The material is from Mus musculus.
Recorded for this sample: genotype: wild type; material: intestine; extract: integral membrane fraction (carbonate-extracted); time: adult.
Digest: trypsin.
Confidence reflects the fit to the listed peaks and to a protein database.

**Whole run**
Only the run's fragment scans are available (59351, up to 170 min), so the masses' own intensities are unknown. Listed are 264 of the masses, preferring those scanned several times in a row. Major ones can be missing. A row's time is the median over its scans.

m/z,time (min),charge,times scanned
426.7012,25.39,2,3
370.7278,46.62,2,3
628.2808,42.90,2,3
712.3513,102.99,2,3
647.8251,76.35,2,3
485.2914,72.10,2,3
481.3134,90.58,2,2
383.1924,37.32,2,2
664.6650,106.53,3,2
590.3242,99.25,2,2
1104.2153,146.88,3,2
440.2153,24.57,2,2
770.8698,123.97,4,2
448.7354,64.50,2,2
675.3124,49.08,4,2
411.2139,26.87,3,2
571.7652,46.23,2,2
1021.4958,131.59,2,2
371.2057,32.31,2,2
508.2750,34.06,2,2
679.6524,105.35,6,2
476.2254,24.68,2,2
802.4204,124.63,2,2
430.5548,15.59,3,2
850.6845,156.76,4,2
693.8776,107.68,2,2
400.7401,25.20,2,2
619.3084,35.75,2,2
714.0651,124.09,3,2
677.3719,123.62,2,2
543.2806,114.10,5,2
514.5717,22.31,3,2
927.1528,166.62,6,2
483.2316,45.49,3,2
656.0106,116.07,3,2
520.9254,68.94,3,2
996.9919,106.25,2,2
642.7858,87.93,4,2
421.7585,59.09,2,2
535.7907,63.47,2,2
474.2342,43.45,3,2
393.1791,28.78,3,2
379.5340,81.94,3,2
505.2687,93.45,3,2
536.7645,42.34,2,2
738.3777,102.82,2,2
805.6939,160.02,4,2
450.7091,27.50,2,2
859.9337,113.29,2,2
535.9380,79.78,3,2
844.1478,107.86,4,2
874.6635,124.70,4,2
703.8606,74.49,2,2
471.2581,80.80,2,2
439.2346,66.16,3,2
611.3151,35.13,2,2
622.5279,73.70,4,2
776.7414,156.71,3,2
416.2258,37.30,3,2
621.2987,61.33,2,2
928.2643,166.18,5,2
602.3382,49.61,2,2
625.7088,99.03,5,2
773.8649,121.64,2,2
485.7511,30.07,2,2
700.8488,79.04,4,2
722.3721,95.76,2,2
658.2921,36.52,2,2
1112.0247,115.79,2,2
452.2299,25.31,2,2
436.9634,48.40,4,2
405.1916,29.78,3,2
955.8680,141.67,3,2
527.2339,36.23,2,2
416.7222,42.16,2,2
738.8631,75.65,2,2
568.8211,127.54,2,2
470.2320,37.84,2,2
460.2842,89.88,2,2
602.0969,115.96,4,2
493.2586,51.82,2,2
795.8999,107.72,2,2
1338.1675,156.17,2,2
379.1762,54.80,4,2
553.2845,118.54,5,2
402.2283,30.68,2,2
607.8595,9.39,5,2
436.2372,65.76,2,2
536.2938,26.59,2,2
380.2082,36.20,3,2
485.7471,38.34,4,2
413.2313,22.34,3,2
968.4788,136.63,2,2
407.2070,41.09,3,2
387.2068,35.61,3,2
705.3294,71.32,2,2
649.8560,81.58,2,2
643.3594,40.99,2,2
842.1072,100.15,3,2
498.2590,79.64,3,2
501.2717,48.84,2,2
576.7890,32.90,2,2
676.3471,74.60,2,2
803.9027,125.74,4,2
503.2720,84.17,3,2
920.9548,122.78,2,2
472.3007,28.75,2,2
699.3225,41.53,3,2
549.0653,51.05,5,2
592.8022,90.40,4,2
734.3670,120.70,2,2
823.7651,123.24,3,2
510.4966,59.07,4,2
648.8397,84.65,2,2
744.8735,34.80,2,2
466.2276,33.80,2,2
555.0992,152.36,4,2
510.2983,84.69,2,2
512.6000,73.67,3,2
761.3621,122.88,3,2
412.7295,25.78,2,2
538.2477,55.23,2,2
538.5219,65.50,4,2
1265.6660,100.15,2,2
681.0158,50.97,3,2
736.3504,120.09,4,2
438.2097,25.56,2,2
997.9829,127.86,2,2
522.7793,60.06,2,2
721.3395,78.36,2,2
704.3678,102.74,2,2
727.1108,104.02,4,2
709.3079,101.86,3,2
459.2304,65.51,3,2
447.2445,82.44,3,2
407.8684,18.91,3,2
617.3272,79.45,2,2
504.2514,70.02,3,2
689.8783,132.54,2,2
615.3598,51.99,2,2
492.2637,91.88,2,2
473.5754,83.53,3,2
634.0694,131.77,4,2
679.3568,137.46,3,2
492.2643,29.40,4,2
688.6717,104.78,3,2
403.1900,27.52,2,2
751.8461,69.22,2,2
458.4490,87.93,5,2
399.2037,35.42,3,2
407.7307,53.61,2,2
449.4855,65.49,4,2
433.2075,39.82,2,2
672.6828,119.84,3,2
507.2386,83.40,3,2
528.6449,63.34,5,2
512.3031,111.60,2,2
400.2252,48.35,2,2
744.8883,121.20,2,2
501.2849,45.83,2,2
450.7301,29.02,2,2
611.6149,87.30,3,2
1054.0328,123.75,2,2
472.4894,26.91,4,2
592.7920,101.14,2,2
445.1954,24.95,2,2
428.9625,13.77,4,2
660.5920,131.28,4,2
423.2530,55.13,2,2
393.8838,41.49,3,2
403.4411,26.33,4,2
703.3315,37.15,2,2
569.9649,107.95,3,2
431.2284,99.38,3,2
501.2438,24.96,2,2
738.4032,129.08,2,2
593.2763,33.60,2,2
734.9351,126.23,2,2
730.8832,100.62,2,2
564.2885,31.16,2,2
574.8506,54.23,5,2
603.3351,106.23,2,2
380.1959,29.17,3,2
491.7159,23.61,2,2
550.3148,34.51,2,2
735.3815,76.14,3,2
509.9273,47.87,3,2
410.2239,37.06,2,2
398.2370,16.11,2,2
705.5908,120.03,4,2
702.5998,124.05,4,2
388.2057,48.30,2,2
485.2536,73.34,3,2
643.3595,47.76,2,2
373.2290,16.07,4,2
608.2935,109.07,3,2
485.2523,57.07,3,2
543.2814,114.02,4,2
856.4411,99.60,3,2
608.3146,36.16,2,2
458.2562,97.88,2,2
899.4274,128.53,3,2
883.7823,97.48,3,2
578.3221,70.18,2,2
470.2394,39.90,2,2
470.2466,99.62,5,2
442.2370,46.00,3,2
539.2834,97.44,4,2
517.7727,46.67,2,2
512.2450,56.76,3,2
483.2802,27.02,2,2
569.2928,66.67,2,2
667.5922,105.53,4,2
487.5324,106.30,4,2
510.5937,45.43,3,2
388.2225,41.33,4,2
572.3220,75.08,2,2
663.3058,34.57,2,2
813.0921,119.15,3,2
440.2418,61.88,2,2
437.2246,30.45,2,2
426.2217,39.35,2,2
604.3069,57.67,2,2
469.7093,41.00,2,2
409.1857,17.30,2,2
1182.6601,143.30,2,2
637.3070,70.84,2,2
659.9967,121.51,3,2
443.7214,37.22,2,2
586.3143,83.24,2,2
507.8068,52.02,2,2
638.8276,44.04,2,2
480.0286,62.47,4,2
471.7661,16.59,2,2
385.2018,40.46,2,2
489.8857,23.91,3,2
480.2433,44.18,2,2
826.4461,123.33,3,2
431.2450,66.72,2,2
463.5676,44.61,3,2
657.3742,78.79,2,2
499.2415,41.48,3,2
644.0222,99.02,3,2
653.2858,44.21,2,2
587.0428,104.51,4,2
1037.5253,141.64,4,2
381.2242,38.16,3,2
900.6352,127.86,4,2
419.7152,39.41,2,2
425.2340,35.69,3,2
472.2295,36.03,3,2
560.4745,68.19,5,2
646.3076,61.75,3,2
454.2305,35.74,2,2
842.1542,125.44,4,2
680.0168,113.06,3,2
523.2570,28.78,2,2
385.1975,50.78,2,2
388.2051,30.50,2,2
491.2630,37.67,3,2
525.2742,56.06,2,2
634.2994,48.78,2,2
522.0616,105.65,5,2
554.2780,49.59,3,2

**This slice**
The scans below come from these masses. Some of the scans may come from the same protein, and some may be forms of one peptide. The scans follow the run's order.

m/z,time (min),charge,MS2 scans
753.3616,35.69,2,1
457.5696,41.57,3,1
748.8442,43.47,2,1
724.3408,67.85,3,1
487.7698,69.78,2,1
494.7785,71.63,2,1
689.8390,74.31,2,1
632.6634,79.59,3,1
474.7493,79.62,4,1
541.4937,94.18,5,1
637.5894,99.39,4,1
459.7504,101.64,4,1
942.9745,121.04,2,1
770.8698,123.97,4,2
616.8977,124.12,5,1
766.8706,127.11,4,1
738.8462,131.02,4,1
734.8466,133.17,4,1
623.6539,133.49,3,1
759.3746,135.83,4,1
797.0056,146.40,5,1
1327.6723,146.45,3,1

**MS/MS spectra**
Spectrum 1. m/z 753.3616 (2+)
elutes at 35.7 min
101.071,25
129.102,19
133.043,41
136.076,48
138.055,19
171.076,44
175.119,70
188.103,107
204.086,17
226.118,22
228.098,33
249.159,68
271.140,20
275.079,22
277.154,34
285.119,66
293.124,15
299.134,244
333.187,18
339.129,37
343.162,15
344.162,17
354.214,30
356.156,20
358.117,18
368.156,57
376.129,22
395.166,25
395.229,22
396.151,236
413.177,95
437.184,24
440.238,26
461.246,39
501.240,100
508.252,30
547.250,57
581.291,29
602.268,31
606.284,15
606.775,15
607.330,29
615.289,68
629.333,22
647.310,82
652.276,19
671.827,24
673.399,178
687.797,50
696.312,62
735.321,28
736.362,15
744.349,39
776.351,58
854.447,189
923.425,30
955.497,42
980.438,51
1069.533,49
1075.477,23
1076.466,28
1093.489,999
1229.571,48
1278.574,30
Proposed sequence: YLC[Carbamidomethyl]NTPQKPNDR
Match probability: 99%
Ion assignments: 175.119 [y1 +R], 501.240 [y4 +PND], 629.333 [y5 +K], 854.447 [y7 +PQ], 955.497 [y8 +T], 1069.533 [y9 +N], 1229.571 [y10 +C[Carbamidomethyl]], 615.289 [y10(2+)], 671.827 [y11(2+) +L], 277.154 [b2 +YL], 437.184 [b3 +C[Carbamidomethyl]], 652.276 [b5 +NT], 606.284 [y10-H2O(2+)], 606.775 [y10-NH3(2+)], 249.159 [a2], 744.349 [precursor-H2O(2+)], 354.214 [int. PQK], 358.117 [int. C[Carbamidomethyl]NT-H2O], 376.129 [int. C[Carbamidomethyl]NT], 101.071 [imm Q], 133.043 [imm C(cam)], 136.076 [imm Y]

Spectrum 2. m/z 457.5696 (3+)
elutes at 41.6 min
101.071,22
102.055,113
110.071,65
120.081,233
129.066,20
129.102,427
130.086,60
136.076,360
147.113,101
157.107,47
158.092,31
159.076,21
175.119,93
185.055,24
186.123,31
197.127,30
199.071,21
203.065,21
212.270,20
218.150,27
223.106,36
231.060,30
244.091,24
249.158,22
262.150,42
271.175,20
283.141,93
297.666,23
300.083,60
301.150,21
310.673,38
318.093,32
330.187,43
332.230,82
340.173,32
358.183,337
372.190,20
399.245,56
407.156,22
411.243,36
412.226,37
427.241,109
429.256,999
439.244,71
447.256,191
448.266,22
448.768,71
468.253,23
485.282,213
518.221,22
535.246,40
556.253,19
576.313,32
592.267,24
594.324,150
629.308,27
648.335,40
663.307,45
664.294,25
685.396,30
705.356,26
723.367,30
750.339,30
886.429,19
Proposed sequence: IKENYEFN[Deamidated]GKK
Match probability: 99%
Ion assignments: 147.113 [y1 +K], 332.230 [y3 +GK], 447.256 [y4 +N[Deamidated]], 594.324 [y5 +F], 297.666 [y5(2+)], 723.367 [y6 +E], 886.429 [y7 +Y], 629.308 [y10(2+) +KEN], 648.335 [b5], 129.102 [y1-H2O], 130.086 [y1-NH3], 705.356 [y6-H2O], 556.253 [y9-H2O(2+)], 301.150 [int. N[Deamidated]GK], 372.190 [int. KEN], 407.156 [int. ENY], 102.055 [imm E], 120.081 [imm F], 136.076 [imm Y]

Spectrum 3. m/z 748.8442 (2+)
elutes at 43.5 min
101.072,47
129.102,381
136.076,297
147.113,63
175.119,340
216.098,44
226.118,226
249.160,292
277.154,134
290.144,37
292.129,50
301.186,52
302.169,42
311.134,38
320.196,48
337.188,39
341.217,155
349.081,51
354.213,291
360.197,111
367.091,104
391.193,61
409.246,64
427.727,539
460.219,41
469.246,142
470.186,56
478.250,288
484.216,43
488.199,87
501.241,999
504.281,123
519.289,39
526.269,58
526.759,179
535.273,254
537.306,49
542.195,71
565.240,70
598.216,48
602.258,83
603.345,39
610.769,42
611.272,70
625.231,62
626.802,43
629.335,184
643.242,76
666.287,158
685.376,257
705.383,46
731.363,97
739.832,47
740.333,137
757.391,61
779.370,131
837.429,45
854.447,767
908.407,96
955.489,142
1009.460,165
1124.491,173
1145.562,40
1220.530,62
Relative to scan 1, the neutral mass is about 9.03 Da lighter. The peaks in common include scan 1's b2, y1, y4, y5, y7 and y8. Shifted by that mass, divided by the ion's charge: scan 1's b5 to 643.242, y10 to 1220.530, y10(2+) to 610.769.
Proposed sequence: YLC[Trioxidation]NTPQKPNDR
Match probability: 90%
Ion assignments: 175.119 [y1 +R], 290.144 [y2 +D], 501.241 [y4 +PN], 629.335 [y5 +K], 757.391 [y6 +Q], 854.447 [y7 +P], 427.727 [y7(2+)], 955.489 [y8 +T], 478.250 [y8(2+)], 535.273 [y9(2+) +N], 1220.530 [y10 +C[Trioxidation]], 610.769 [y10(2+)], 277.154 [b2 +YL], 542.195 [b4 +C[Trioxidation]N], 643.242 [b5 +T], 484.216 [y4-NH3], 469.246 [y8-H2O(2+)], 526.269 [y9-H2O(2+)], 526.759 [y9-NH3(2+)], 602.258 [y10-NH3(2+)], 625.231 [b5-H2O], 249.160 [a2], 739.832 [precursor-H2O(2+)], 740.333 [precursor-NH3(2+)], 216.098 [int. NT], 226.118 [int. PQ], 349.081 [int. C[Trioxidation]NT-H2O], 354.213 [int. PQK], 367.091 [int. C[Trioxidation]NT], 101.072 [imm Q], 136.076 [imm Y]

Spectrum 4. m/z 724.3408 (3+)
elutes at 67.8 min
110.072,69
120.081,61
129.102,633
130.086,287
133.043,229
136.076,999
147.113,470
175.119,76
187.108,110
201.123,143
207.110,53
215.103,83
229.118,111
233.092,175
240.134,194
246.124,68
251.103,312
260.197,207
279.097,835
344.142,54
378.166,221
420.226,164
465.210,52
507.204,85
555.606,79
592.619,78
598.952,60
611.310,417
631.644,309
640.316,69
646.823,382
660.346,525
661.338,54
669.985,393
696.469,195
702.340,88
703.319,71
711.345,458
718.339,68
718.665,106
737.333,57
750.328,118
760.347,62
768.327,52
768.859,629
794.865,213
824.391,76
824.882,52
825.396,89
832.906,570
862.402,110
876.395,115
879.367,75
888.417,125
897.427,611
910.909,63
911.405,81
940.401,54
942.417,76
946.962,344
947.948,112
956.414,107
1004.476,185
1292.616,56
Proposed sequence: YDVEKDEPVRDANGYC[Carbamidomethyl]IK
Match probability: 99%
Ion assignments: 147.113 [y1 +K], 260.197 [y2 +I], 420.226 [y3 +C[Carbamidomethyl]], 640.316 [y5 +GY], 825.396 [y7 +AN], 646.823 [y11(2+)], 711.345 [y12(2+) +E], 768.859 [y13(2+) +D], 832.906 [y14(2+) +K], 897.427 [y15(2+) +E], 946.962 [y16(2+) +V], 631.644 [y16(3+)], 1004.476 [y17(2+) +D], 669.985 [y17(3+)], 279.097 [b2 +YD], 378.166 [b3 +V], 507.204 [b4 +E], 750.328 [b6 +KD], 879.367 [b7 +E], 794.865 [b14(2+)], 876.395 [b15(2+) +Y], 956.414 [b16(2+) +C[Carbamidomethyl]], 129.102 [y1-H2O], 130.086 [y1-NH3], 737.333 [y6-NH3], 702.340 [y12-H2O(2+)], 760.347 [y13-NH3(2+)], 824.391 [y14-NH3(2+)], 888.417 [y15-H2O(2+)], 251.103 [a2], 718.339 [precursor-H2O(3+)], 718.665 [precursor-NH3(3+)], 187.108 [int. DV-CO], 201.123 [int. VE-CO], 215.103 [int. DV], 229.118 [int. VE], 133.043 [imm C(cam)], 136.076 [imm Y]

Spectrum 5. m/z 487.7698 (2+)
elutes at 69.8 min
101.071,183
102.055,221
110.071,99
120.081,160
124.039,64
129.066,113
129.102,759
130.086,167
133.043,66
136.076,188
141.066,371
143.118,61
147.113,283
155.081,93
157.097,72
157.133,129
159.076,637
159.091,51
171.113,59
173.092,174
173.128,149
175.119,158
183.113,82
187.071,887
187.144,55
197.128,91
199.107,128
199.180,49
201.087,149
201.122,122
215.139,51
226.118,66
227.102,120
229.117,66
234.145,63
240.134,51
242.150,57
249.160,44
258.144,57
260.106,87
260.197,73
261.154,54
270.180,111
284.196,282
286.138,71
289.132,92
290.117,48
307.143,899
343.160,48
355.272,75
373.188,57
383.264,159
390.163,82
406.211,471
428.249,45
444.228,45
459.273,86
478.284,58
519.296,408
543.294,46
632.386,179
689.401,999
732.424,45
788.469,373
Proposed sequence: GEVGLLVC[Carbamidomethyl]K
Match probability: 99%
Ion assignments: 147.113 [y1 +K], 307.143 [y2 +C[Carbamidomethyl]], 406.211 [y3 +V], 519.296 [y4 +L], 689.401 [y6 +GL], 788.469 [y7 +V], 187.071 [b2 +GE], 286.138 [b3 +V], 343.160 [b4 +G], 129.102 [y1-H2O], 130.086 [y1-NH3], 289.132 [y2-H2O], 290.117 [y2-NH3], 159.076 [a2], 258.144 [a3], 143.118 [int. GL-CO], 157.097 [int. VG], 171.113 [int. GL], 201.122 [int. EV-CO], 229.117 [int. EV], 260.106 [int. VC[Carbamidomethyl]], 270.180 [int. VGL], 284.196 [int. GLL], 373.188 [int. LVC[Carbamidomethyl]], 383.264 [int. VGLL], 102.055 [imm E], 133.043 [imm C(cam)]

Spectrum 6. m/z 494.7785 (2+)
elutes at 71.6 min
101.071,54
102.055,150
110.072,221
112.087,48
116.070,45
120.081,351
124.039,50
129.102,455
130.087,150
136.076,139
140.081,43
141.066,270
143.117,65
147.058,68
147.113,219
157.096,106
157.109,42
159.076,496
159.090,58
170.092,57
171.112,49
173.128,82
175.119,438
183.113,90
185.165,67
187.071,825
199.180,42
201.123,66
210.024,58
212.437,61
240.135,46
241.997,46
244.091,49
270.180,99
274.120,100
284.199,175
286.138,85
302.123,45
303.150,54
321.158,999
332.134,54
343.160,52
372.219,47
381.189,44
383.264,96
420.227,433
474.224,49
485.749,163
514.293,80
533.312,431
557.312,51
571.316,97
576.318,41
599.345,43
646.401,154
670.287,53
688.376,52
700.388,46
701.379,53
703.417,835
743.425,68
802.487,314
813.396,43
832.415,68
Compared with scan 5, the neutral mass is about 14.02 Da heavier. Recurring here: scan 5's b2, b3, b4 and y1. Moved by the same mass: that scan's y2 to 321.158, y3 to 420.227, y4 to 533.312, y6 to 703.417, y7 to 802.487.
Proposed sequence: GEVGLLVC[Propionamide]K
Match probability: 90%
Ion assignments: 147.113 [y1 +K], 321.158 [y2 +C[Propionamide]], 420.227 [y3 +V], 533.312 [y4 +L], 646.401 [y5 +L], 703.417 [y6 +G], 802.487 [y7 +V], 187.071 [b2 +GE], 286.138 [b3 +V], 343.160 [b4 +G], 129.102 [y1-H2O], 130.087 [y1-NH3], 303.150 [y2-H2O], 159.076 [a2], 143.117 [int. GL-CO], 157.096 [int. VG], 171.112 [int. GL], 270.180 [int. VGL], 274.120 [int. VC[Propionamide]], 284.199 [int. GLL], 383.264 [int. VGLL], 102.055 [imm E]

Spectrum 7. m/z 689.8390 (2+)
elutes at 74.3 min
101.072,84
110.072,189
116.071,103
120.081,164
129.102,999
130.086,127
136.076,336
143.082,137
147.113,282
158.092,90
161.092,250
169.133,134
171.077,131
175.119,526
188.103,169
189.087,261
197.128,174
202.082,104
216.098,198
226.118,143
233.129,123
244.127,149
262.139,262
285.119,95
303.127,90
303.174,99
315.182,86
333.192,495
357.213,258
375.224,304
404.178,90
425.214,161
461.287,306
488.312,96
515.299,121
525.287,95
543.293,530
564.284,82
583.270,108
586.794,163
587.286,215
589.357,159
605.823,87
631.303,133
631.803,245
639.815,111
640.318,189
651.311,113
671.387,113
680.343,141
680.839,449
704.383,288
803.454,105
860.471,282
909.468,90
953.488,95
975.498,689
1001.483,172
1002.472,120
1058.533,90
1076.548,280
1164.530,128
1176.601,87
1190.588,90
Proposed sequence: TSNTN[Deamidated]GVDTILDK
Match probability: 99%
Ion assignments: 147.113 [y1 +K], 262.139 [y2 +D], 375.224 [y3 +L], 488.312 [y4 +I], 589.357 [y5 +T], 704.383 [y6 +D], 803.454 [y7 +V], 860.471 [y8 +G], 975.498 [y9 +N[Deamidated]], 1076.548 [y10 +T], 1190.588 [y11 +N], 189.087 [b2 +TS], 303.127 [b3 +N], 404.178 [b4 +T], 129.102 [y1-H2O], 130.086 [y1-NH3], 244.127 [y2-H2O], 357.213 [y3-H2O], 1058.533 [y10-H2O], 586.794 [y11-H2O(2+)], 587.286 [y11-NH3(2+)], 171.077 [b2-H2O], 285.119 [b3-H2O], 161.092 [a2], 680.839 [precursor-H2O(2+)], 188.103 [int. NT-CO], 202.082 [int. SN], 216.098 [int. NT]

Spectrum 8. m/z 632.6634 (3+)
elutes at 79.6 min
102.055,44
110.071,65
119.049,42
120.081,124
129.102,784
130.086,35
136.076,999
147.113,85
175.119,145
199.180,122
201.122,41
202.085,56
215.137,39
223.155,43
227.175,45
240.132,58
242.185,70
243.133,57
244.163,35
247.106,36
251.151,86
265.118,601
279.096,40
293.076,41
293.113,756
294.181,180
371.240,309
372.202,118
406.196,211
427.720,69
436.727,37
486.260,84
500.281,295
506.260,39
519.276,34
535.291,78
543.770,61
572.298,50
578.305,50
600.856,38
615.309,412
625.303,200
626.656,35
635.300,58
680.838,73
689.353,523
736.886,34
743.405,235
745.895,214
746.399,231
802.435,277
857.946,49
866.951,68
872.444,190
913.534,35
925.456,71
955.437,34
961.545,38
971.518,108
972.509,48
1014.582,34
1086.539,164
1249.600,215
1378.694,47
Proposed sequence: YELIKYDVEKDEPVR
Match probability: 99%
Ion assignments: 175.119 [y1 +R], 371.240 [y3 +PV], 500.281 [y4 +E], 615.309 [y5 +D], 743.405 [y6 +K], 372.202 [y6(2+)], 872.444 [y7 +E], 436.727 [y7(2+)], 971.518 [y8 +V], 486.260 [y8(2+)], 1086.539 [y9 +D], 543.770 [y9(2+)], 1249.600 [y10 +Y], 625.303 [y10(2+)], 689.353 [y11(2+) +K], 745.895 [y12(2+) +I], 802.435 [y13(2+) +L], 535.291 [y13(3+)], 866.951 [y14(2+) +E], 578.305 [y14(3+)], 293.113 [b2 +YE], 406.196 [b3 +L], 519.276 [b4 +I], 925.456 [b7 +KYD], 427.720 [y7-H2O(2+)], 680.838 [y11-NH3(2+)], 736.886 [y12-H2O(2+)], 857.946 [y14-H2O(2+)], 1378.694 [b11-H2O], 265.118 [a2], 626.656 [precursor-H2O(3+)], 199.180 [int. LI-CO], 215.137 [int. EL-CO], 227.175 [int. LI], 242.185 [int. IK], 243.133 [int. EL], 279.096 [int. YD], 506.260 [int. KYDV], 102.055 [imm E], 136.076 [imm Y], 746.399 [y12(2+) 13C]

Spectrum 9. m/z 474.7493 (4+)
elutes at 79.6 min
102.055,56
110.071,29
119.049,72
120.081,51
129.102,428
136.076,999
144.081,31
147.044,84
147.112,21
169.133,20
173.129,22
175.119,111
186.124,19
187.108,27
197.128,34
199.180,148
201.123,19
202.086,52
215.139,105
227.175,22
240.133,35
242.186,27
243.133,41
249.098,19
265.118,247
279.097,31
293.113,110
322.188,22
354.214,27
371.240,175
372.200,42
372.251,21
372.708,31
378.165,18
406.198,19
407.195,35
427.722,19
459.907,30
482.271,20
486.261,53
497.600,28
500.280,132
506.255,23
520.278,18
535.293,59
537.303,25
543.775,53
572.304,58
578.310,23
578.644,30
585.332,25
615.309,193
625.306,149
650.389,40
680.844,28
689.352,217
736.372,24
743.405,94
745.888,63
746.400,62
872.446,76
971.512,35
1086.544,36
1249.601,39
The same neutral mass as scan 8, in a different charge state and at about the same time. The peaks in common include scan 8's y9, y9(2+), y10, y10(2+), y11(2+), y12(2+), y13(3+) and y14(3+).
Proposed sequence: YELIKYDVEKDEPVR
Match probability: 99%
Ion assignments: 175.119 [y1 +R], 371.240 [y3 +PV], 186.124 [y3(2+)], 500.280 [y4 +E], 615.309 [y5 +D], 743.405 [y6 +K], 872.446 [y7 +E], 971.512 [y8 +V], 486.261 [y8(2+)], 1086.544 [y9 +D], 543.775 [y9(2+)], 1249.601 [y10 +Y], 625.306 [y10(2+)], 689.352 [y11(2+) +K], 459.907 [y11(3+)], 745.888 [y12(2+) +I], 497.600 [y12(3+)], 535.293 [y13(3+) +L], 578.310 [y14(3+) +E], 293.113 [b2 +YE], 406.198 [b3 +L], 354.214 [y3-NH3], 482.271 [y4-H2O], 427.722 [y7-H2O(2+)], 680.844 [y11-NH3(2+)], 265.118 [a2], 169.133 [int. PV-CO], 197.128 [int. PV], 199.180 [int. LI-CO], 215.139 [int. EL-CO], 227.175 [int. LI], 242.186 [int. IK], 243.133 [int. EL], 279.097 [int. YD], 378.165 [int. YDV], 407.195 [int. KYD], 520.278 [int. IKYD], 102.055 [imm E], 136.076 [imm Y], 578.644 [y14(3+) 13C]

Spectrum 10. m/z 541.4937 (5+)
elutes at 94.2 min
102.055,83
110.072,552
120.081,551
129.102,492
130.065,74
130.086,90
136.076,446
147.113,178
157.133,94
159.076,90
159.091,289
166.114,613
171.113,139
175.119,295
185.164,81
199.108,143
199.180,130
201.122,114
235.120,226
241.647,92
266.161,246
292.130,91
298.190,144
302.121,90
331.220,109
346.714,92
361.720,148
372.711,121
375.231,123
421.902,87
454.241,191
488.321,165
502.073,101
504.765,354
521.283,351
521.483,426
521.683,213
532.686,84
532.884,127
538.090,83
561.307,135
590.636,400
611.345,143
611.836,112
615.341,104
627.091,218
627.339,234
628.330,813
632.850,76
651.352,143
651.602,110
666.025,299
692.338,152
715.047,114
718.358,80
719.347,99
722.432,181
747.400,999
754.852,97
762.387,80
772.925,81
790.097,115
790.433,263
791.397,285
Proposed sequence: TPHKPFLLFRDETLTYAQVDRR
Match probability: 99%
Ion assignments: 175.119 [y1 +R], 331.220 [y2 +R], 166.114 [y2(2+)], 372.711 [y6(2+)], 454.241 [y7(2+) +Y], 504.765 [y8(2+) +T], 611.836 [y10(2+) +TL], 590.636 [y14(3+)], 628.330 [y15(3+) +L], 666.025 [y16(3+) +L], 715.047 [y17(3+) +F], 747.400 [y18(3+) +P], 790.097 [y19(3+) +K], 521.283 [y21(5+) +PH], 199.108 [b2 +TP], 171.113 [a2], 538.090 [precursor-NH3(5+)], 235.120 [int. PH], 266.161 [int. HK], 102.055 [imm E], 110.072 [imm H], 120.081 [imm F], 136.076 [imm Y], 521.483 [y21(5+) 13C], 521.683 [y21(5+) 13C2], 790.433 [y19(3+) 13C]

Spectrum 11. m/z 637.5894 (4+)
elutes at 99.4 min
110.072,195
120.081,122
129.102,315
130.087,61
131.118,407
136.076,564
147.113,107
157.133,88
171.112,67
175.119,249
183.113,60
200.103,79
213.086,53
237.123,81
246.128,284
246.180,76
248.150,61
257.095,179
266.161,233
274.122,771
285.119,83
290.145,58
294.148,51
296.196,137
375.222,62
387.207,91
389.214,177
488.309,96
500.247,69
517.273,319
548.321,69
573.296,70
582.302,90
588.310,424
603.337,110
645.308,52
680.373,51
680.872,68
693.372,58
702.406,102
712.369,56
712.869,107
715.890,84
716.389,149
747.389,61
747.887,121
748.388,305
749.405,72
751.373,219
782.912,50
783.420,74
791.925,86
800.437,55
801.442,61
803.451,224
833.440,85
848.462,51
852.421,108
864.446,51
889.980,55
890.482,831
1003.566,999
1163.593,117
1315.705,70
Proposed sequence: TPHKPFLLFRDETLTYAQVDR
Match probability: 90%
Ion assignments: 175.119 [y1 +R], 290.145 [y2 +D], 389.214 [y3 +V], 517.273 [y4 +Q], 588.310 [y5 +A], 751.373 [y6 +Y], 852.421 [y7 +T], 791.925 [b13(2+)], 848.462 [b14(2+) +L], 500.247 [y4-NH3], 803.451 [b7-H2O], 782.912 [b13-H2O(2+)], 889.980 [b15-H2O(2+)], 890.482 [b15-NH3(2+)], 171.112 [a2], 110.072 [imm H], 120.081 [imm F], 136.076 [imm Y], 783.420 [b13-H2O(2+) 13C]

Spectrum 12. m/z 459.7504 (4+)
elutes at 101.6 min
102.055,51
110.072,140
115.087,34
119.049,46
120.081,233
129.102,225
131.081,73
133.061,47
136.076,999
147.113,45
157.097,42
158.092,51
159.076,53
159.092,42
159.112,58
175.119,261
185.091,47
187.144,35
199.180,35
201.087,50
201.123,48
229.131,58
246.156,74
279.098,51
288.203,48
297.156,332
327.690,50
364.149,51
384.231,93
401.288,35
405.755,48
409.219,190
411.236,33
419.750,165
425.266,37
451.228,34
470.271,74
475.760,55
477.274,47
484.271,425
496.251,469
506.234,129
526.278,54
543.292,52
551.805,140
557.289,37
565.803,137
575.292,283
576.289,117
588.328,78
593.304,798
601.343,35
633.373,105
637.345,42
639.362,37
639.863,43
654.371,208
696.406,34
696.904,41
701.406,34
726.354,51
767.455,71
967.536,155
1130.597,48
Proposed sequence: KLFQHIAEYLPSYAR
Match probability: 99%
Ion assignments: 175.119 [y1 +R], 246.156 [y2 +A], 409.219 [y3 +Y], 496.251 [y4 +S], 593.304 [y5 +P], 297.156 [y5(2+)], 654.371 [b5], 327.690 [b5(2+)], 767.455 [b6 +I], 384.231 [b6(2+)], 419.750 [b7(2+) +A], 967.536 [b8 +E], 484.271 [b8(2+)], 1130.597 [b9 +Y], 565.803 [b9(2+)], 158.092 [y1-NH3], 229.131 [y2-NH3], 575.292 [y5-H2O], 637.345 [b5-NH3], 411.236 [b7-NH3(2+)], 475.760 [b8-NH3(2+)], 557.289 [b9-NH3(2+)], 157.097 [int. PS-CO], 185.091 [int. PS], 201.087 [int. AE], 364.149 [int. AEY], 451.228 [int. HIAE], 526.278 [int. LFQH], 102.055 [imm E], 110.072 [imm H], 120.081 [imm F], 136.076 [imm Y]

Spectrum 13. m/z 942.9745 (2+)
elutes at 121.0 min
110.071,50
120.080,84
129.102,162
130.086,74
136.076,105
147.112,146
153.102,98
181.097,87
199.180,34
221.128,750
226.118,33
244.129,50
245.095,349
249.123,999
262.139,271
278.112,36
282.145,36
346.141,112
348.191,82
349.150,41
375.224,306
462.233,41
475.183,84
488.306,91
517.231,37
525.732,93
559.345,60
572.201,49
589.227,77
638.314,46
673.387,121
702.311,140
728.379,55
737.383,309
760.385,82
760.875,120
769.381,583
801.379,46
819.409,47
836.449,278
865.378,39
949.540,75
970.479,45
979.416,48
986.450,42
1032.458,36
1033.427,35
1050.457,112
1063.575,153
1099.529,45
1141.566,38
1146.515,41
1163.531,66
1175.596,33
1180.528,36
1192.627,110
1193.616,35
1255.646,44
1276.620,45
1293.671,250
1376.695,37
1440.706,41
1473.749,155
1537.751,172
Proposed sequence: TFVPM[Oxidation]TENIYNAIIDK
Match probability: 99%
Ion assignments: 147.112 [y1 +K], 262.139 [y2 +D], 375.224 [y3 +I], 488.306 [y4 +I], 559.345 [y5 +A], 673.387 [y6 +N], 836.449 [y7 +Y], 949.540 [y8 +I], 1063.575 [y9 +N], 1192.627 [y10 +E], 1293.671 [y11 +T], 1440.706 [y12 +M[Oxidation]], 1537.751 [y13 +P], 769.381 [y13(2+)], 249.123 [b2 +TF], 348.191 [b3 +V], 129.102 [y1-H2O], 130.086 [y1-NH3], 244.129 [y2-H2O], 1175.596 [y10-NH3], 1376.695 [y12-CH4SO], 1473.749 [y13-CH4SO], 737.383 [y13-CH4SO(2+)], 760.875 [y13-NH3(2+)], 221.128 [a2], 245.095 [int. PM[Oxidation]], 278.112 [int. YN], 346.141 [int. PM[Oxidation]T], 349.150 [int. YNA], 462.233 [int. IYNA], 475.183 [int. PM[Oxidation]TE], 589.227 [int. PM[Oxidation]TEN], 702.311 [int. PM[Oxidation]TENI], 120.080 [imm F], 136.076 [imm Y]

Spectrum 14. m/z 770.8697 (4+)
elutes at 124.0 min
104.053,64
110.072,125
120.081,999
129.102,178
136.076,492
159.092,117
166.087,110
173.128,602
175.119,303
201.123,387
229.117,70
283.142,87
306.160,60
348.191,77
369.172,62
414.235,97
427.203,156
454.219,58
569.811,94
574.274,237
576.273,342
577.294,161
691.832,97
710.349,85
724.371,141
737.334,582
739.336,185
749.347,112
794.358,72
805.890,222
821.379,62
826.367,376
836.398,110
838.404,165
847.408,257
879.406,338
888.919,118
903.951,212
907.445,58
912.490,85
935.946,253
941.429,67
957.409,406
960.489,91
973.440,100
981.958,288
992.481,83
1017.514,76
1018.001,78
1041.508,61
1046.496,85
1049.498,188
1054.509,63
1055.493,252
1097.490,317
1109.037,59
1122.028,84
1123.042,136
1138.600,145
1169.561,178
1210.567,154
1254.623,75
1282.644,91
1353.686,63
Proposed sequence: KGDIYFNSGDLLM[Oxidation]IDRENFVYFHDR
Match probability: 99%
Ion assignments: 175.119 [y1 +R], 427.203 [y3 +HD], 574.274 [y4 +F], 737.334 [y5 +Y], 369.172 [y5(2+)], 836.398 [y6 +V], 691.832 [y10(2+)], 749.347 [y11(2+) +D], 805.890 [y12(2+) +I], 879.406 [y13(2+) +M[Oxidation]], 935.946 [y14(2+) +L], 1122.028 [y18(2+)], 414.235 [b4], 577.294 [b5 +Y], 724.371 [b6 +F], 838.404 [b7 +N], 1097.490 [b10 +SGD], 1210.567 [b11 +L], 992.481 [b17(2+)], 1049.498 [b18(2+) +N], 1123.042 [b19(2+) +F], 847.408 [y13-CH4SO(2+)], 903.951 [y14-CH4SO(2+)], 283.142 [b3-H2O], 821.379 [b7-NH3], 454.219 [b8-H2O(2+)], 201.123 [int. DI-CO], 229.117 [int. DI], 104.053 [imm M], 110.072 [imm H], 120.081 [imm F], 136.076 [imm Y]

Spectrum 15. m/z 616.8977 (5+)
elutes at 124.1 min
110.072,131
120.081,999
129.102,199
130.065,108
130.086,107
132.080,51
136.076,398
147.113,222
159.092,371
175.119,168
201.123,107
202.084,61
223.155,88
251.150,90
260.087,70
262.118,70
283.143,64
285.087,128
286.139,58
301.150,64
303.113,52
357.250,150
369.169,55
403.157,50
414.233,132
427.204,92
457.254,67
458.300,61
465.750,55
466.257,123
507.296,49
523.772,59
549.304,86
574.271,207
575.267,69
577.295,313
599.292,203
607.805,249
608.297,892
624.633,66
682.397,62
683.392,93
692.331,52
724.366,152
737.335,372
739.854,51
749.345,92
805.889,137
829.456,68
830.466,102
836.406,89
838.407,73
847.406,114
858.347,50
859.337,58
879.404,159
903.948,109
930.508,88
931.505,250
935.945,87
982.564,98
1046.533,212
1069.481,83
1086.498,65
The same neutral mass as scan 14, in a different charge state and at about the same time. Shared peaks include that scan's y4, y5, y5(2+), y6, y11(2+), y12(2+), y13(2+) and y14(2+).
Proposed sequence: KGDIYFNSGDLLM[Oxidation]IDRENFVYFHDR
Match probability: 99%
Ion assignments: 175.119 [y1 +R], 427.204 [y3 +HD], 574.271 [y4 +F], 737.335 [y5 +Y], 369.169 [y5(2+)], 836.406 [y6 +V], 749.345 [y11(2+)], 805.889 [y12(2+) +I], 879.404 [y13(2+) +M[Oxidation]], 935.945 [y14(2+) +L], 301.150 [b3 +KGD], 414.233 [b4 +I], 577.295 [b5 +Y], 724.366 [b6 +F], 838.407 [b7 +N], 847.406 [y13-CH4SO(2+)], 903.948 [y14-CH4SO(2+)], 283.143 [b3-H2O], 549.304 [a5], 260.087 [int. SGD], 262.118 [int. FN], 286.139 [int. GDI], 110.072 [imm H], 120.081 [imm F], 136.076 [imm Y]

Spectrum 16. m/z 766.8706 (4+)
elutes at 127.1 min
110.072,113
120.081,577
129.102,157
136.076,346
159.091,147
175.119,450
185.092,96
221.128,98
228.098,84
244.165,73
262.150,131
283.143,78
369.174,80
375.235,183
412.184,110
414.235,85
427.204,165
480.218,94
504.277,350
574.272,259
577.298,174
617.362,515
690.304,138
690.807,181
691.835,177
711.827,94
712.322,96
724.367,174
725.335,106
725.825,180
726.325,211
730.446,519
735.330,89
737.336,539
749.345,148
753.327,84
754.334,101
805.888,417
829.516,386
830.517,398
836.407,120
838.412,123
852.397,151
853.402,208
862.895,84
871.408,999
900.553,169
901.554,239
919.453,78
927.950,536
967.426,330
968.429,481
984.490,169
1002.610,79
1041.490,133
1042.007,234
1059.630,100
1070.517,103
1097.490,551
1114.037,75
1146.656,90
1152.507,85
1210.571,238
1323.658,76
Relative to scan 14, this peptide measures about 16.00 Da lighter. Shared peaks include scan 14's y3, y4, y5, y5(2+), y6, y10(2+), y11(2+) and y12(2+). Moved by the same mass, divided by the ion's charge: that scan's y13(2+) to 871.408, y14(2+) to 927.950, y18(2+) to 1114.037.
Proposed sequence: KGDIYFNSGDLLMIDRENFVYFHDR
Match probability: 99%
Ion assignments: 175.119 [y1 +R], 427.204 [y3 +HD], 574.272 [y4 +F], 737.336 [y5 +Y], 369.174 [y5(2+)], 836.407 [y6 +V], 691.835 [y10(2+)], 749.345 [y11(2+) +D], 805.888 [y12(2+) +I], 871.408 [y13(2+) +M], 927.950 [y14(2+) +L], 1042.007 [y16(2+) +DL], 1070.517 [y17(2+) +G], 1114.037 [y18(2+) +S], 414.235 [b4], 577.298 [b5 +Y], 724.367 [b6 +F], 838.412 [b7 +N], 1097.490 [b10 +SGD], 1210.571 [b11 +L], 1323.658 [b12 +L], 862.895 [y13-NH3(2+)], 283.143 [b3-H2O], 110.072 [imm H], 120.081 [imm F], 136.076 [imm Y]
Another precursor seems to contribute: DSWVHGAVDPSSGTAVLLEISR (3+), giving 262.150 [y2], 375.235 [y3], 504.277 [y4], 617.362 [y5], 730.446 [y6], 753.327 [b7], 829.516 [y7], 852.397 [b8], 900.553 [y8], 967.426 [b9]

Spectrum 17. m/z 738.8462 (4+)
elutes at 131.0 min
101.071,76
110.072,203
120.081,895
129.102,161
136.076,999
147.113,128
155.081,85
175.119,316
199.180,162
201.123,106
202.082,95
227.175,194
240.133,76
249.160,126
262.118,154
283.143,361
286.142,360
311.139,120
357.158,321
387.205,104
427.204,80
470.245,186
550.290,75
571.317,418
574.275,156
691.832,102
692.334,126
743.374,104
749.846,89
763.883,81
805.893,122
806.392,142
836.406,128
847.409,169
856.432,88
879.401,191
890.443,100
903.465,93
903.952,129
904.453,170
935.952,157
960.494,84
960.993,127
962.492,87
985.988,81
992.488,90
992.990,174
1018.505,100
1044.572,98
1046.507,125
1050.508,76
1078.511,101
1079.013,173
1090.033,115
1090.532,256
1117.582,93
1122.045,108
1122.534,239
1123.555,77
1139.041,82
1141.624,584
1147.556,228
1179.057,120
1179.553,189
Compared with scan 14, the neutral mass is about 128.09 Da lighter. Recurring here: scan 14's y3, y4, y6, y10(2+), y12(2+), y13(2+), y14(2+) and y18(2+). Moved by the same mass: scan 14's b4 to 286.142 (b3 here).
Proposed sequence: GDIYFNSGDLLM[Oxidation]IDRENFVYFHDR
Match probability: 99%
Ion assignments: 175.119 [y1 +R], 427.204 [y3 +HD], 574.275 [y4 +F], 836.406 [y6 +VY], 691.832 [y10(2+)], 805.893 [y12(2+) +ID], 879.401 [y13(2+) +M[Oxidation]], 935.952 [y14(2+) +L], 992.488 [y15(2+) +L], 1078.511 [y17(2+) +GD], 1122.045 [y18(2+) +S], 1179.057 [y19(2+) +N], 286.142 [b3 +GDI], 847.409 [y13-CH4SO(2+)], 903.952 [y14-CH4SO(2+)], 960.494 [y15-CH4SO(2+)], 1090.033 [y18-CH4SO(2+)], 110.072 [imm H], 120.081 [imm F], 136.076 [imm Y], 692.334 [y10(2+) 13C], 806.392 [y12(2+) 13C], 904.453 [y14-CH4SO(2+) 13C], 960.993 [y15-CH4SO(2+) 13C], 992.990 [y15(2+) 13C], 1079.013 [y17(2+) 13C], 1090.532 [y18-CH4SO(2+) 13C], 1179.553 [y19(2+) 13C]

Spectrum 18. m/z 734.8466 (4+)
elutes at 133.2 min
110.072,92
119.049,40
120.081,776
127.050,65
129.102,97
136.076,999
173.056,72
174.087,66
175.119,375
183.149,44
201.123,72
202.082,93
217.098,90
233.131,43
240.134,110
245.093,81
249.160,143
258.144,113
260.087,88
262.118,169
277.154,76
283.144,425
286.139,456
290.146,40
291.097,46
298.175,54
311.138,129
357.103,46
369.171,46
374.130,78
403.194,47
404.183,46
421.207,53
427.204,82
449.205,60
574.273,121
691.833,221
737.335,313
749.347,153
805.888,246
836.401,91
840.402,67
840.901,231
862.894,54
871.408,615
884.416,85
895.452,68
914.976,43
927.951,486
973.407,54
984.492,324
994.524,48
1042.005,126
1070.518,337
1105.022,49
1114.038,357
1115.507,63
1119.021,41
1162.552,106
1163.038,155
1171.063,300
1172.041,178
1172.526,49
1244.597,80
Compared with scan 17, this peptide measures about 16.00 Da lighter. Shared peaks include that scan's b3, y1, y3, y4, y6, y10(2+) and y12(2+). Shifted by that mass, divided by the ion's charge: that scan's y13(2+) to 871.408, y14(2+) to 927.951, y15(2+) to 984.492, y17(2+) to 1070.518, y18(2+) to 1114.038.
Proposed sequence: GDIYFNSGDLLMIDRENFVYFHDR
Match probability: 99%
Ion assignments: 175.119 [y1 +R], 290.146 [y2 +D], 427.204 [y3 +H], 574.273 [y4 +F], 737.335 [y5 +Y], 369.171 [y5(2+)], 836.401 [y6 +V], 691.833 [y10(2+)], 749.347 [y11(2+) +D], 805.888 [y12(2+) +I], 871.408 [y13(2+) +M], 927.951 [y14(2+) +L], 984.492 [y15(2+) +L], 1042.005 [y16(2+) +D], 1070.518 [y17(2+) +G], 1114.038 [y18(2+) +S], 1171.063 [y19(2+) +N], 1244.597 [y20(2+) +F], 884.416 [y21(3+) +Y], 173.056 [b2 +GD], 286.139 [b3 +I], 449.205 [b4 +Y], 862.894 [y13-NH3(2+)], 1105.022 [y18-H2O(2+)], 258.144 [a3], 421.207 [a4], 174.087 [int. NS-CO], 202.082 [int. NS], 249.160 [int. IY-CO], 260.087 [int. SGD], 262.118 [int. FN], 277.154 [int. IY], 283.144 [int. YF-CO], 311.138 [int. YF], 374.130 [int. NSGD], 110.072 [imm H], 120.081 [imm F], 136.076 [imm Y]

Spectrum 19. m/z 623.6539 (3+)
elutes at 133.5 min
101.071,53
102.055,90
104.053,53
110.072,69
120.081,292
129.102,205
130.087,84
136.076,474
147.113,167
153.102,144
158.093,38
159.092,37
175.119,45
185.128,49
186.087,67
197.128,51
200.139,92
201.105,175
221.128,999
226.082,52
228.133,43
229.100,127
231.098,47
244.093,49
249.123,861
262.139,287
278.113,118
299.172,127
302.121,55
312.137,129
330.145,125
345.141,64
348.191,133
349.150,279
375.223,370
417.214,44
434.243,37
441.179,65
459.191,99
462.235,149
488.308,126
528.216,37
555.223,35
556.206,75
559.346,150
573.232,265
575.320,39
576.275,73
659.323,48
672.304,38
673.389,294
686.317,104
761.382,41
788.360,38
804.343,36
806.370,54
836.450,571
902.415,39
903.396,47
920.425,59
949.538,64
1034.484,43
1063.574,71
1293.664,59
Compared with scan 13, this peptide measures about 15.99 Da lighter. Shared peaks include that scan's y3, y4, y5, y6, y7, y8, y9 and y11. Shifted by that mass, divided by the ion's charge: scan 13's y13(2+) to 761.382.
Proposed sequence: TFVPMTENIYNAIIDK
Match probability: 99%
Ion assignments: 147.113 [y1 +K], 262.139 [y2 +D], 375.223 [y3 +I], 488.308 [y4 +I], 559.346 [y5 +A], 673.389 [y6 +N], 836.450 [y7 +Y], 949.538 [y8 +I], 1063.574 [y9 +N], 1293.664 [y11 +TE], 761.382 [y13(2+) +PM], 249.123 [b2 +TF], 348.191 [b3 +V], 806.370 [b7], 920.425 [b8 +N], 129.102 [y1-H2O], 130.087 [y1-NH3], 659.323 [b6-H2O], 788.360 [b7-H2O], 902.415 [b8-H2O], 903.396 [b8-NH3], 221.128 [a2], 158.093 [int. NA-CO], 185.128 [int. AI], 186.087 [int. NA], 197.128 [int. VP], 200.139 [int. NI-CO], 201.105 [int. PM-CO], 226.082 [int. EN-H2O], 228.133 [int. NI], 229.100 [int. PM], 231.098 [int. TE], 244.093 [int. EN], 278.113 [int. YN], 299.172 [int. NAI], 312.137 [int. PMT-H2O], 330.145 [int. PMT], 345.141 [int. TEN], 349.150 [int. YNA], 459.191 [int. PMTE], 462.235 [int. IYNA], 573.232 [int. PMTEN], 686.317 [int. PMTENI], 102.055 [imm E], 104.053 [imm M], 120.081 [imm F], 136.076 [imm Y]

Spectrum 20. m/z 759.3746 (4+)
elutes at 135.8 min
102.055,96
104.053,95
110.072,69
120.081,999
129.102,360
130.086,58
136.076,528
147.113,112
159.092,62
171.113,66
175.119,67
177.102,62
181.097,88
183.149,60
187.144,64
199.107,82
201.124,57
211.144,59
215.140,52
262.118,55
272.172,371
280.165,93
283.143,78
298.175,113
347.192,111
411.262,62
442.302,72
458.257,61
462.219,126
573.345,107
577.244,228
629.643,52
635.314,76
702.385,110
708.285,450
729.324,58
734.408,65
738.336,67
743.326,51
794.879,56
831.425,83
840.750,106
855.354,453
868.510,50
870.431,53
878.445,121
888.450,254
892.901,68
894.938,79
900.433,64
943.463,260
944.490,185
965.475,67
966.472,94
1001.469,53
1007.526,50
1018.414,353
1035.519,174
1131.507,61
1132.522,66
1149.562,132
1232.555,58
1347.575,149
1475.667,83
Proposed sequence: KVTLMEEGFNPTVIKDTLYFMDDAEK
Match probability: 99%
Ion assignments: 147.113 [y1 +K], 347.192 [y3 +AE], 462.219 [y4 +D], 577.244 [y5 +D], 708.285 [y6 +M], 855.354 [y7 +F], 1018.414 [y8 +Y], 1131.507 [y9 +L], 1232.555 [y10 +T], 1347.575 [y11 +D], 1475.667 [y12 +K], 738.336 [y12(2+)], 794.879 [y13(2+) +I], 894.938 [y15(2+) +TV], 943.463 [y16(2+) +P], 442.302 [b4], 573.345 [b5 +M], 702.385 [b6 +E], 831.425 [b7 +E], 888.450 [b8 +G], 1035.519 [b9 +F], 1149.562 [b10 +N], 129.102 [y1-H2O], 130.086 [y1-NH3], 729.324 [y12-H2O(2+)], 211.144 [b2-NH3], 870.431 [b8-H2O], 1132.522 [b10-NH3], 1007.526 [a9], 171.113 [int. PT-CO], 181.097 [int. PT-H2O], 187.144 [int. TL-CO], 199.107 [int. PT], 201.124 [int. VT], 215.140 [int. TL], 262.118 [int. FN], 280.165 [int. PTV-H2O], 298.175 [int. PTV], 411.262 [int. PTVI], 458.257 [int. IKDT], 102.055 [imm E], 104.053 [imm M], 120.081 [imm F], 136.076 [imm Y]

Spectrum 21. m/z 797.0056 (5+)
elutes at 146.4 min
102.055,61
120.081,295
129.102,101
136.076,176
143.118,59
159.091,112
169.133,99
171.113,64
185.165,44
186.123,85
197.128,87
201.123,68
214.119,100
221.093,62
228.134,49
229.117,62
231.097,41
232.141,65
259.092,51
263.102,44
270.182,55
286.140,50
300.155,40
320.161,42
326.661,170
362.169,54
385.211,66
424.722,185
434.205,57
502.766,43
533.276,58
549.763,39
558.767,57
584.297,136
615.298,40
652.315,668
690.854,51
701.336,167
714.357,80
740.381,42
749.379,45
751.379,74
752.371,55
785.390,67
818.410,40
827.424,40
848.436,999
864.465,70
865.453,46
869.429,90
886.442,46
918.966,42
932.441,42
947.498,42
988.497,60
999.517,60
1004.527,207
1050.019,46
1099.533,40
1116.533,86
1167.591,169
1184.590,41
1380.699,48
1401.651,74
Proposed sequence: WKGENVATTEVADIVGLVDFVEEVNVYGVPVPGHEGR
Match probability: 99%
Ion assignments: 232.141 [y2 +GR], 652.315 [y6], 326.661 [y6(2+)], 751.379 [y7 +V], 848.436 [y8 +P], 424.722 [y8(2+)], 947.498 [y9 +V], 1004.527 [y10 +G], 502.766 [y10(2+)], 1167.591 [y11 +Y], 584.297 [y11(2+)], 1380.699 [y13 +NV], 690.854 [y13(2+)], 740.381 [y14(2+) +V], 869.429 [y16(2+) +EE], 918.966 [y17(2+) +V], 1050.019 [y19(2+) +DF], 1099.533 [y20(2+) +V], 1184.590 [y22(2+) +GL], 714.357 [b6], 785.390 [b7 +A], 886.442 [b8 +T], 1116.533 [b10 +TE], 558.767 [b10(2+)], 1401.651 [b13 +VAD], 701.336 [b13(2+)], 999.517 [b19(2+)], 549.763 [b10-H2O(2+)], 143.118 [int. VA-CO], 169.133 [int. VP-CO], 171.113 [int. VA], 186.123 [int. KG], 197.128 [int. VP], 201.123 [int. EV-CO], 214.119 [int. NV], 221.093 [int. YG], 229.117 [int. EV], 231.097 [int. TE], 259.092 [int. EE], 263.102 [int. DF], 270.182 [int. IVG], 286.140 [int. VAD], 300.155 [int. EVA], 320.161 [int. VYG], 362.169 [int. VDF], 385.211 [int. DIVG], 434.205 [int. NVYG], 102.055 [imm E], 120.081 [imm F], 136.076 [imm Y], 159.091 [imm W]

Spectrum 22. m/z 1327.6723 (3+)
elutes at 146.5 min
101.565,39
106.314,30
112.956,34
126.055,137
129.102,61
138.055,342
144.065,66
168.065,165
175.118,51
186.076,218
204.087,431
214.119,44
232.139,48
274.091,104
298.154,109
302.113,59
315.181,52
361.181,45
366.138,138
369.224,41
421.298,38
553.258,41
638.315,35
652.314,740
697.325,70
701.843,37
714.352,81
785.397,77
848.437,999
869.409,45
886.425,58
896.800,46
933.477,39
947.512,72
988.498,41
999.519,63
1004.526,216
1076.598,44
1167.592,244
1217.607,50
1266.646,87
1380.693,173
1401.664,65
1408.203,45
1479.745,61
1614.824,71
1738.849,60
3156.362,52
Same neutral mass as scan 21, in a different charge state and at about the same time. The peaks in common include that scan's b19(2+), y2, y6, y8, y9, y10, y11 and y13.
Proposed sequence: WKGENVATTEVADIVGLVDFVEEVNVYGVPVPGHEGR
Match probability: 90%
Ion assignments: 175.118 [y1 +R], 232.139 [y2 +G], 361.181 [y3 +E], 652.314 [y6 +PGH], 848.437 [y8 +PV], 947.512 [y9 +V], 1004.526 [y10 +G], 1167.592 [y11 +Y], 1266.646 [y12 +V], 1380.693 [y13 +N], 1479.745 [y14 +V], 315.181 [b2 +WK], 714.352 [b6], 785.397 [b7 +A], 886.425 [b8 +T], 1401.664 [b13], 999.519 [b19(2+)], 298.154 [b2-NH3], 697.325 [b6-NH3], 869.409 [b8-NH3], 933.477 [b18-NH3(2+)], 214.119 [int. NV]

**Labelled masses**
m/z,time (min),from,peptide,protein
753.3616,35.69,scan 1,YLC[Carbamidomethyl]NTPQKPNDR,Slc27a2
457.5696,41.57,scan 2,IKENYEFN[Deamidated]GKK,Slc27a2
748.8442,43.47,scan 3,YLC[Trioxidation]NTPQKPNDR,Slc27a2
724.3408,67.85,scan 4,YDVEKDEPVRDANGYC[Carbamidomethyl]IK,Slc27a2
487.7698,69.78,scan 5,GEVGLLVC[Carbamidomethyl]K,Slc27a2
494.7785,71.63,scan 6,GEVGLLVC[Propionamide]K,Slc27a2
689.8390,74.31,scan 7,TSNTN[Deamidated]GVDTILDK,Slc27a2
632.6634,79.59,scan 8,YELIKYDVEKDEPVR,Slc27a2
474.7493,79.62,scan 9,YELIKYDVEKDEPVR,Slc27a2
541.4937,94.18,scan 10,TPHKPFLLFRDETLTYAQVDRR,Slc27a2
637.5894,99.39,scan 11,TPHKPFLLFRDETLTYAQVDR,Slc27a2
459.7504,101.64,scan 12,KLFQHIAEYLPSYAR,Slc27a2
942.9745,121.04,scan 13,TFVPM[Oxidation]TENIYNAIIDK,Slc27a2
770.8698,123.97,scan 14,KGDIYFNSGDLLM[Oxidation]IDRENFVYFHDR,Slc27a2
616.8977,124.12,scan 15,KGDIYFNSGDLLM[Oxidation]IDRENFVYFHDR,Slc27a2
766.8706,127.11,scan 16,KGDIYFNSGDLLMIDRENFVYFHDR,Slc27a2
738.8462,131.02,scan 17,GDIYFNSGDLLM[Oxidation]IDRENFVYFHDR,Slc27a2
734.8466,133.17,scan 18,GDIYFNSGDLLMIDRENFVYFHDR,Slc27a2
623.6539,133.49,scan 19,TFVPMTENIYNAIIDK,Slc27a2
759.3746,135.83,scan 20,KVTLMEEGFNPTVIKDTLYFMDDAEK,Slc27a2
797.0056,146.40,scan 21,WKGENVATTEVADIVGLVDFVEEVNVYGVPVPGHEGR,Slc27a2
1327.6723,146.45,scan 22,WKGENVATTEVADIVGLVDFVEEVNVYGVPVPGHEGR,Slc27a2

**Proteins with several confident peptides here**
- Scans 1, 2, 3, 4, 5, 6, 7, 8, 9, 10, 11, 12, 13, 14, 15, 16, 17, 18, 19, 20, 21 and 22: 14 peptides of Long-chain fatty acid transport protein 2 (Slc27a2, O35488). These scans cover residues 66-87, 185-197, 318-329, 394-416, 420-428, 456-480, 487-523, 531-555 and 575-616 of its 620 residues.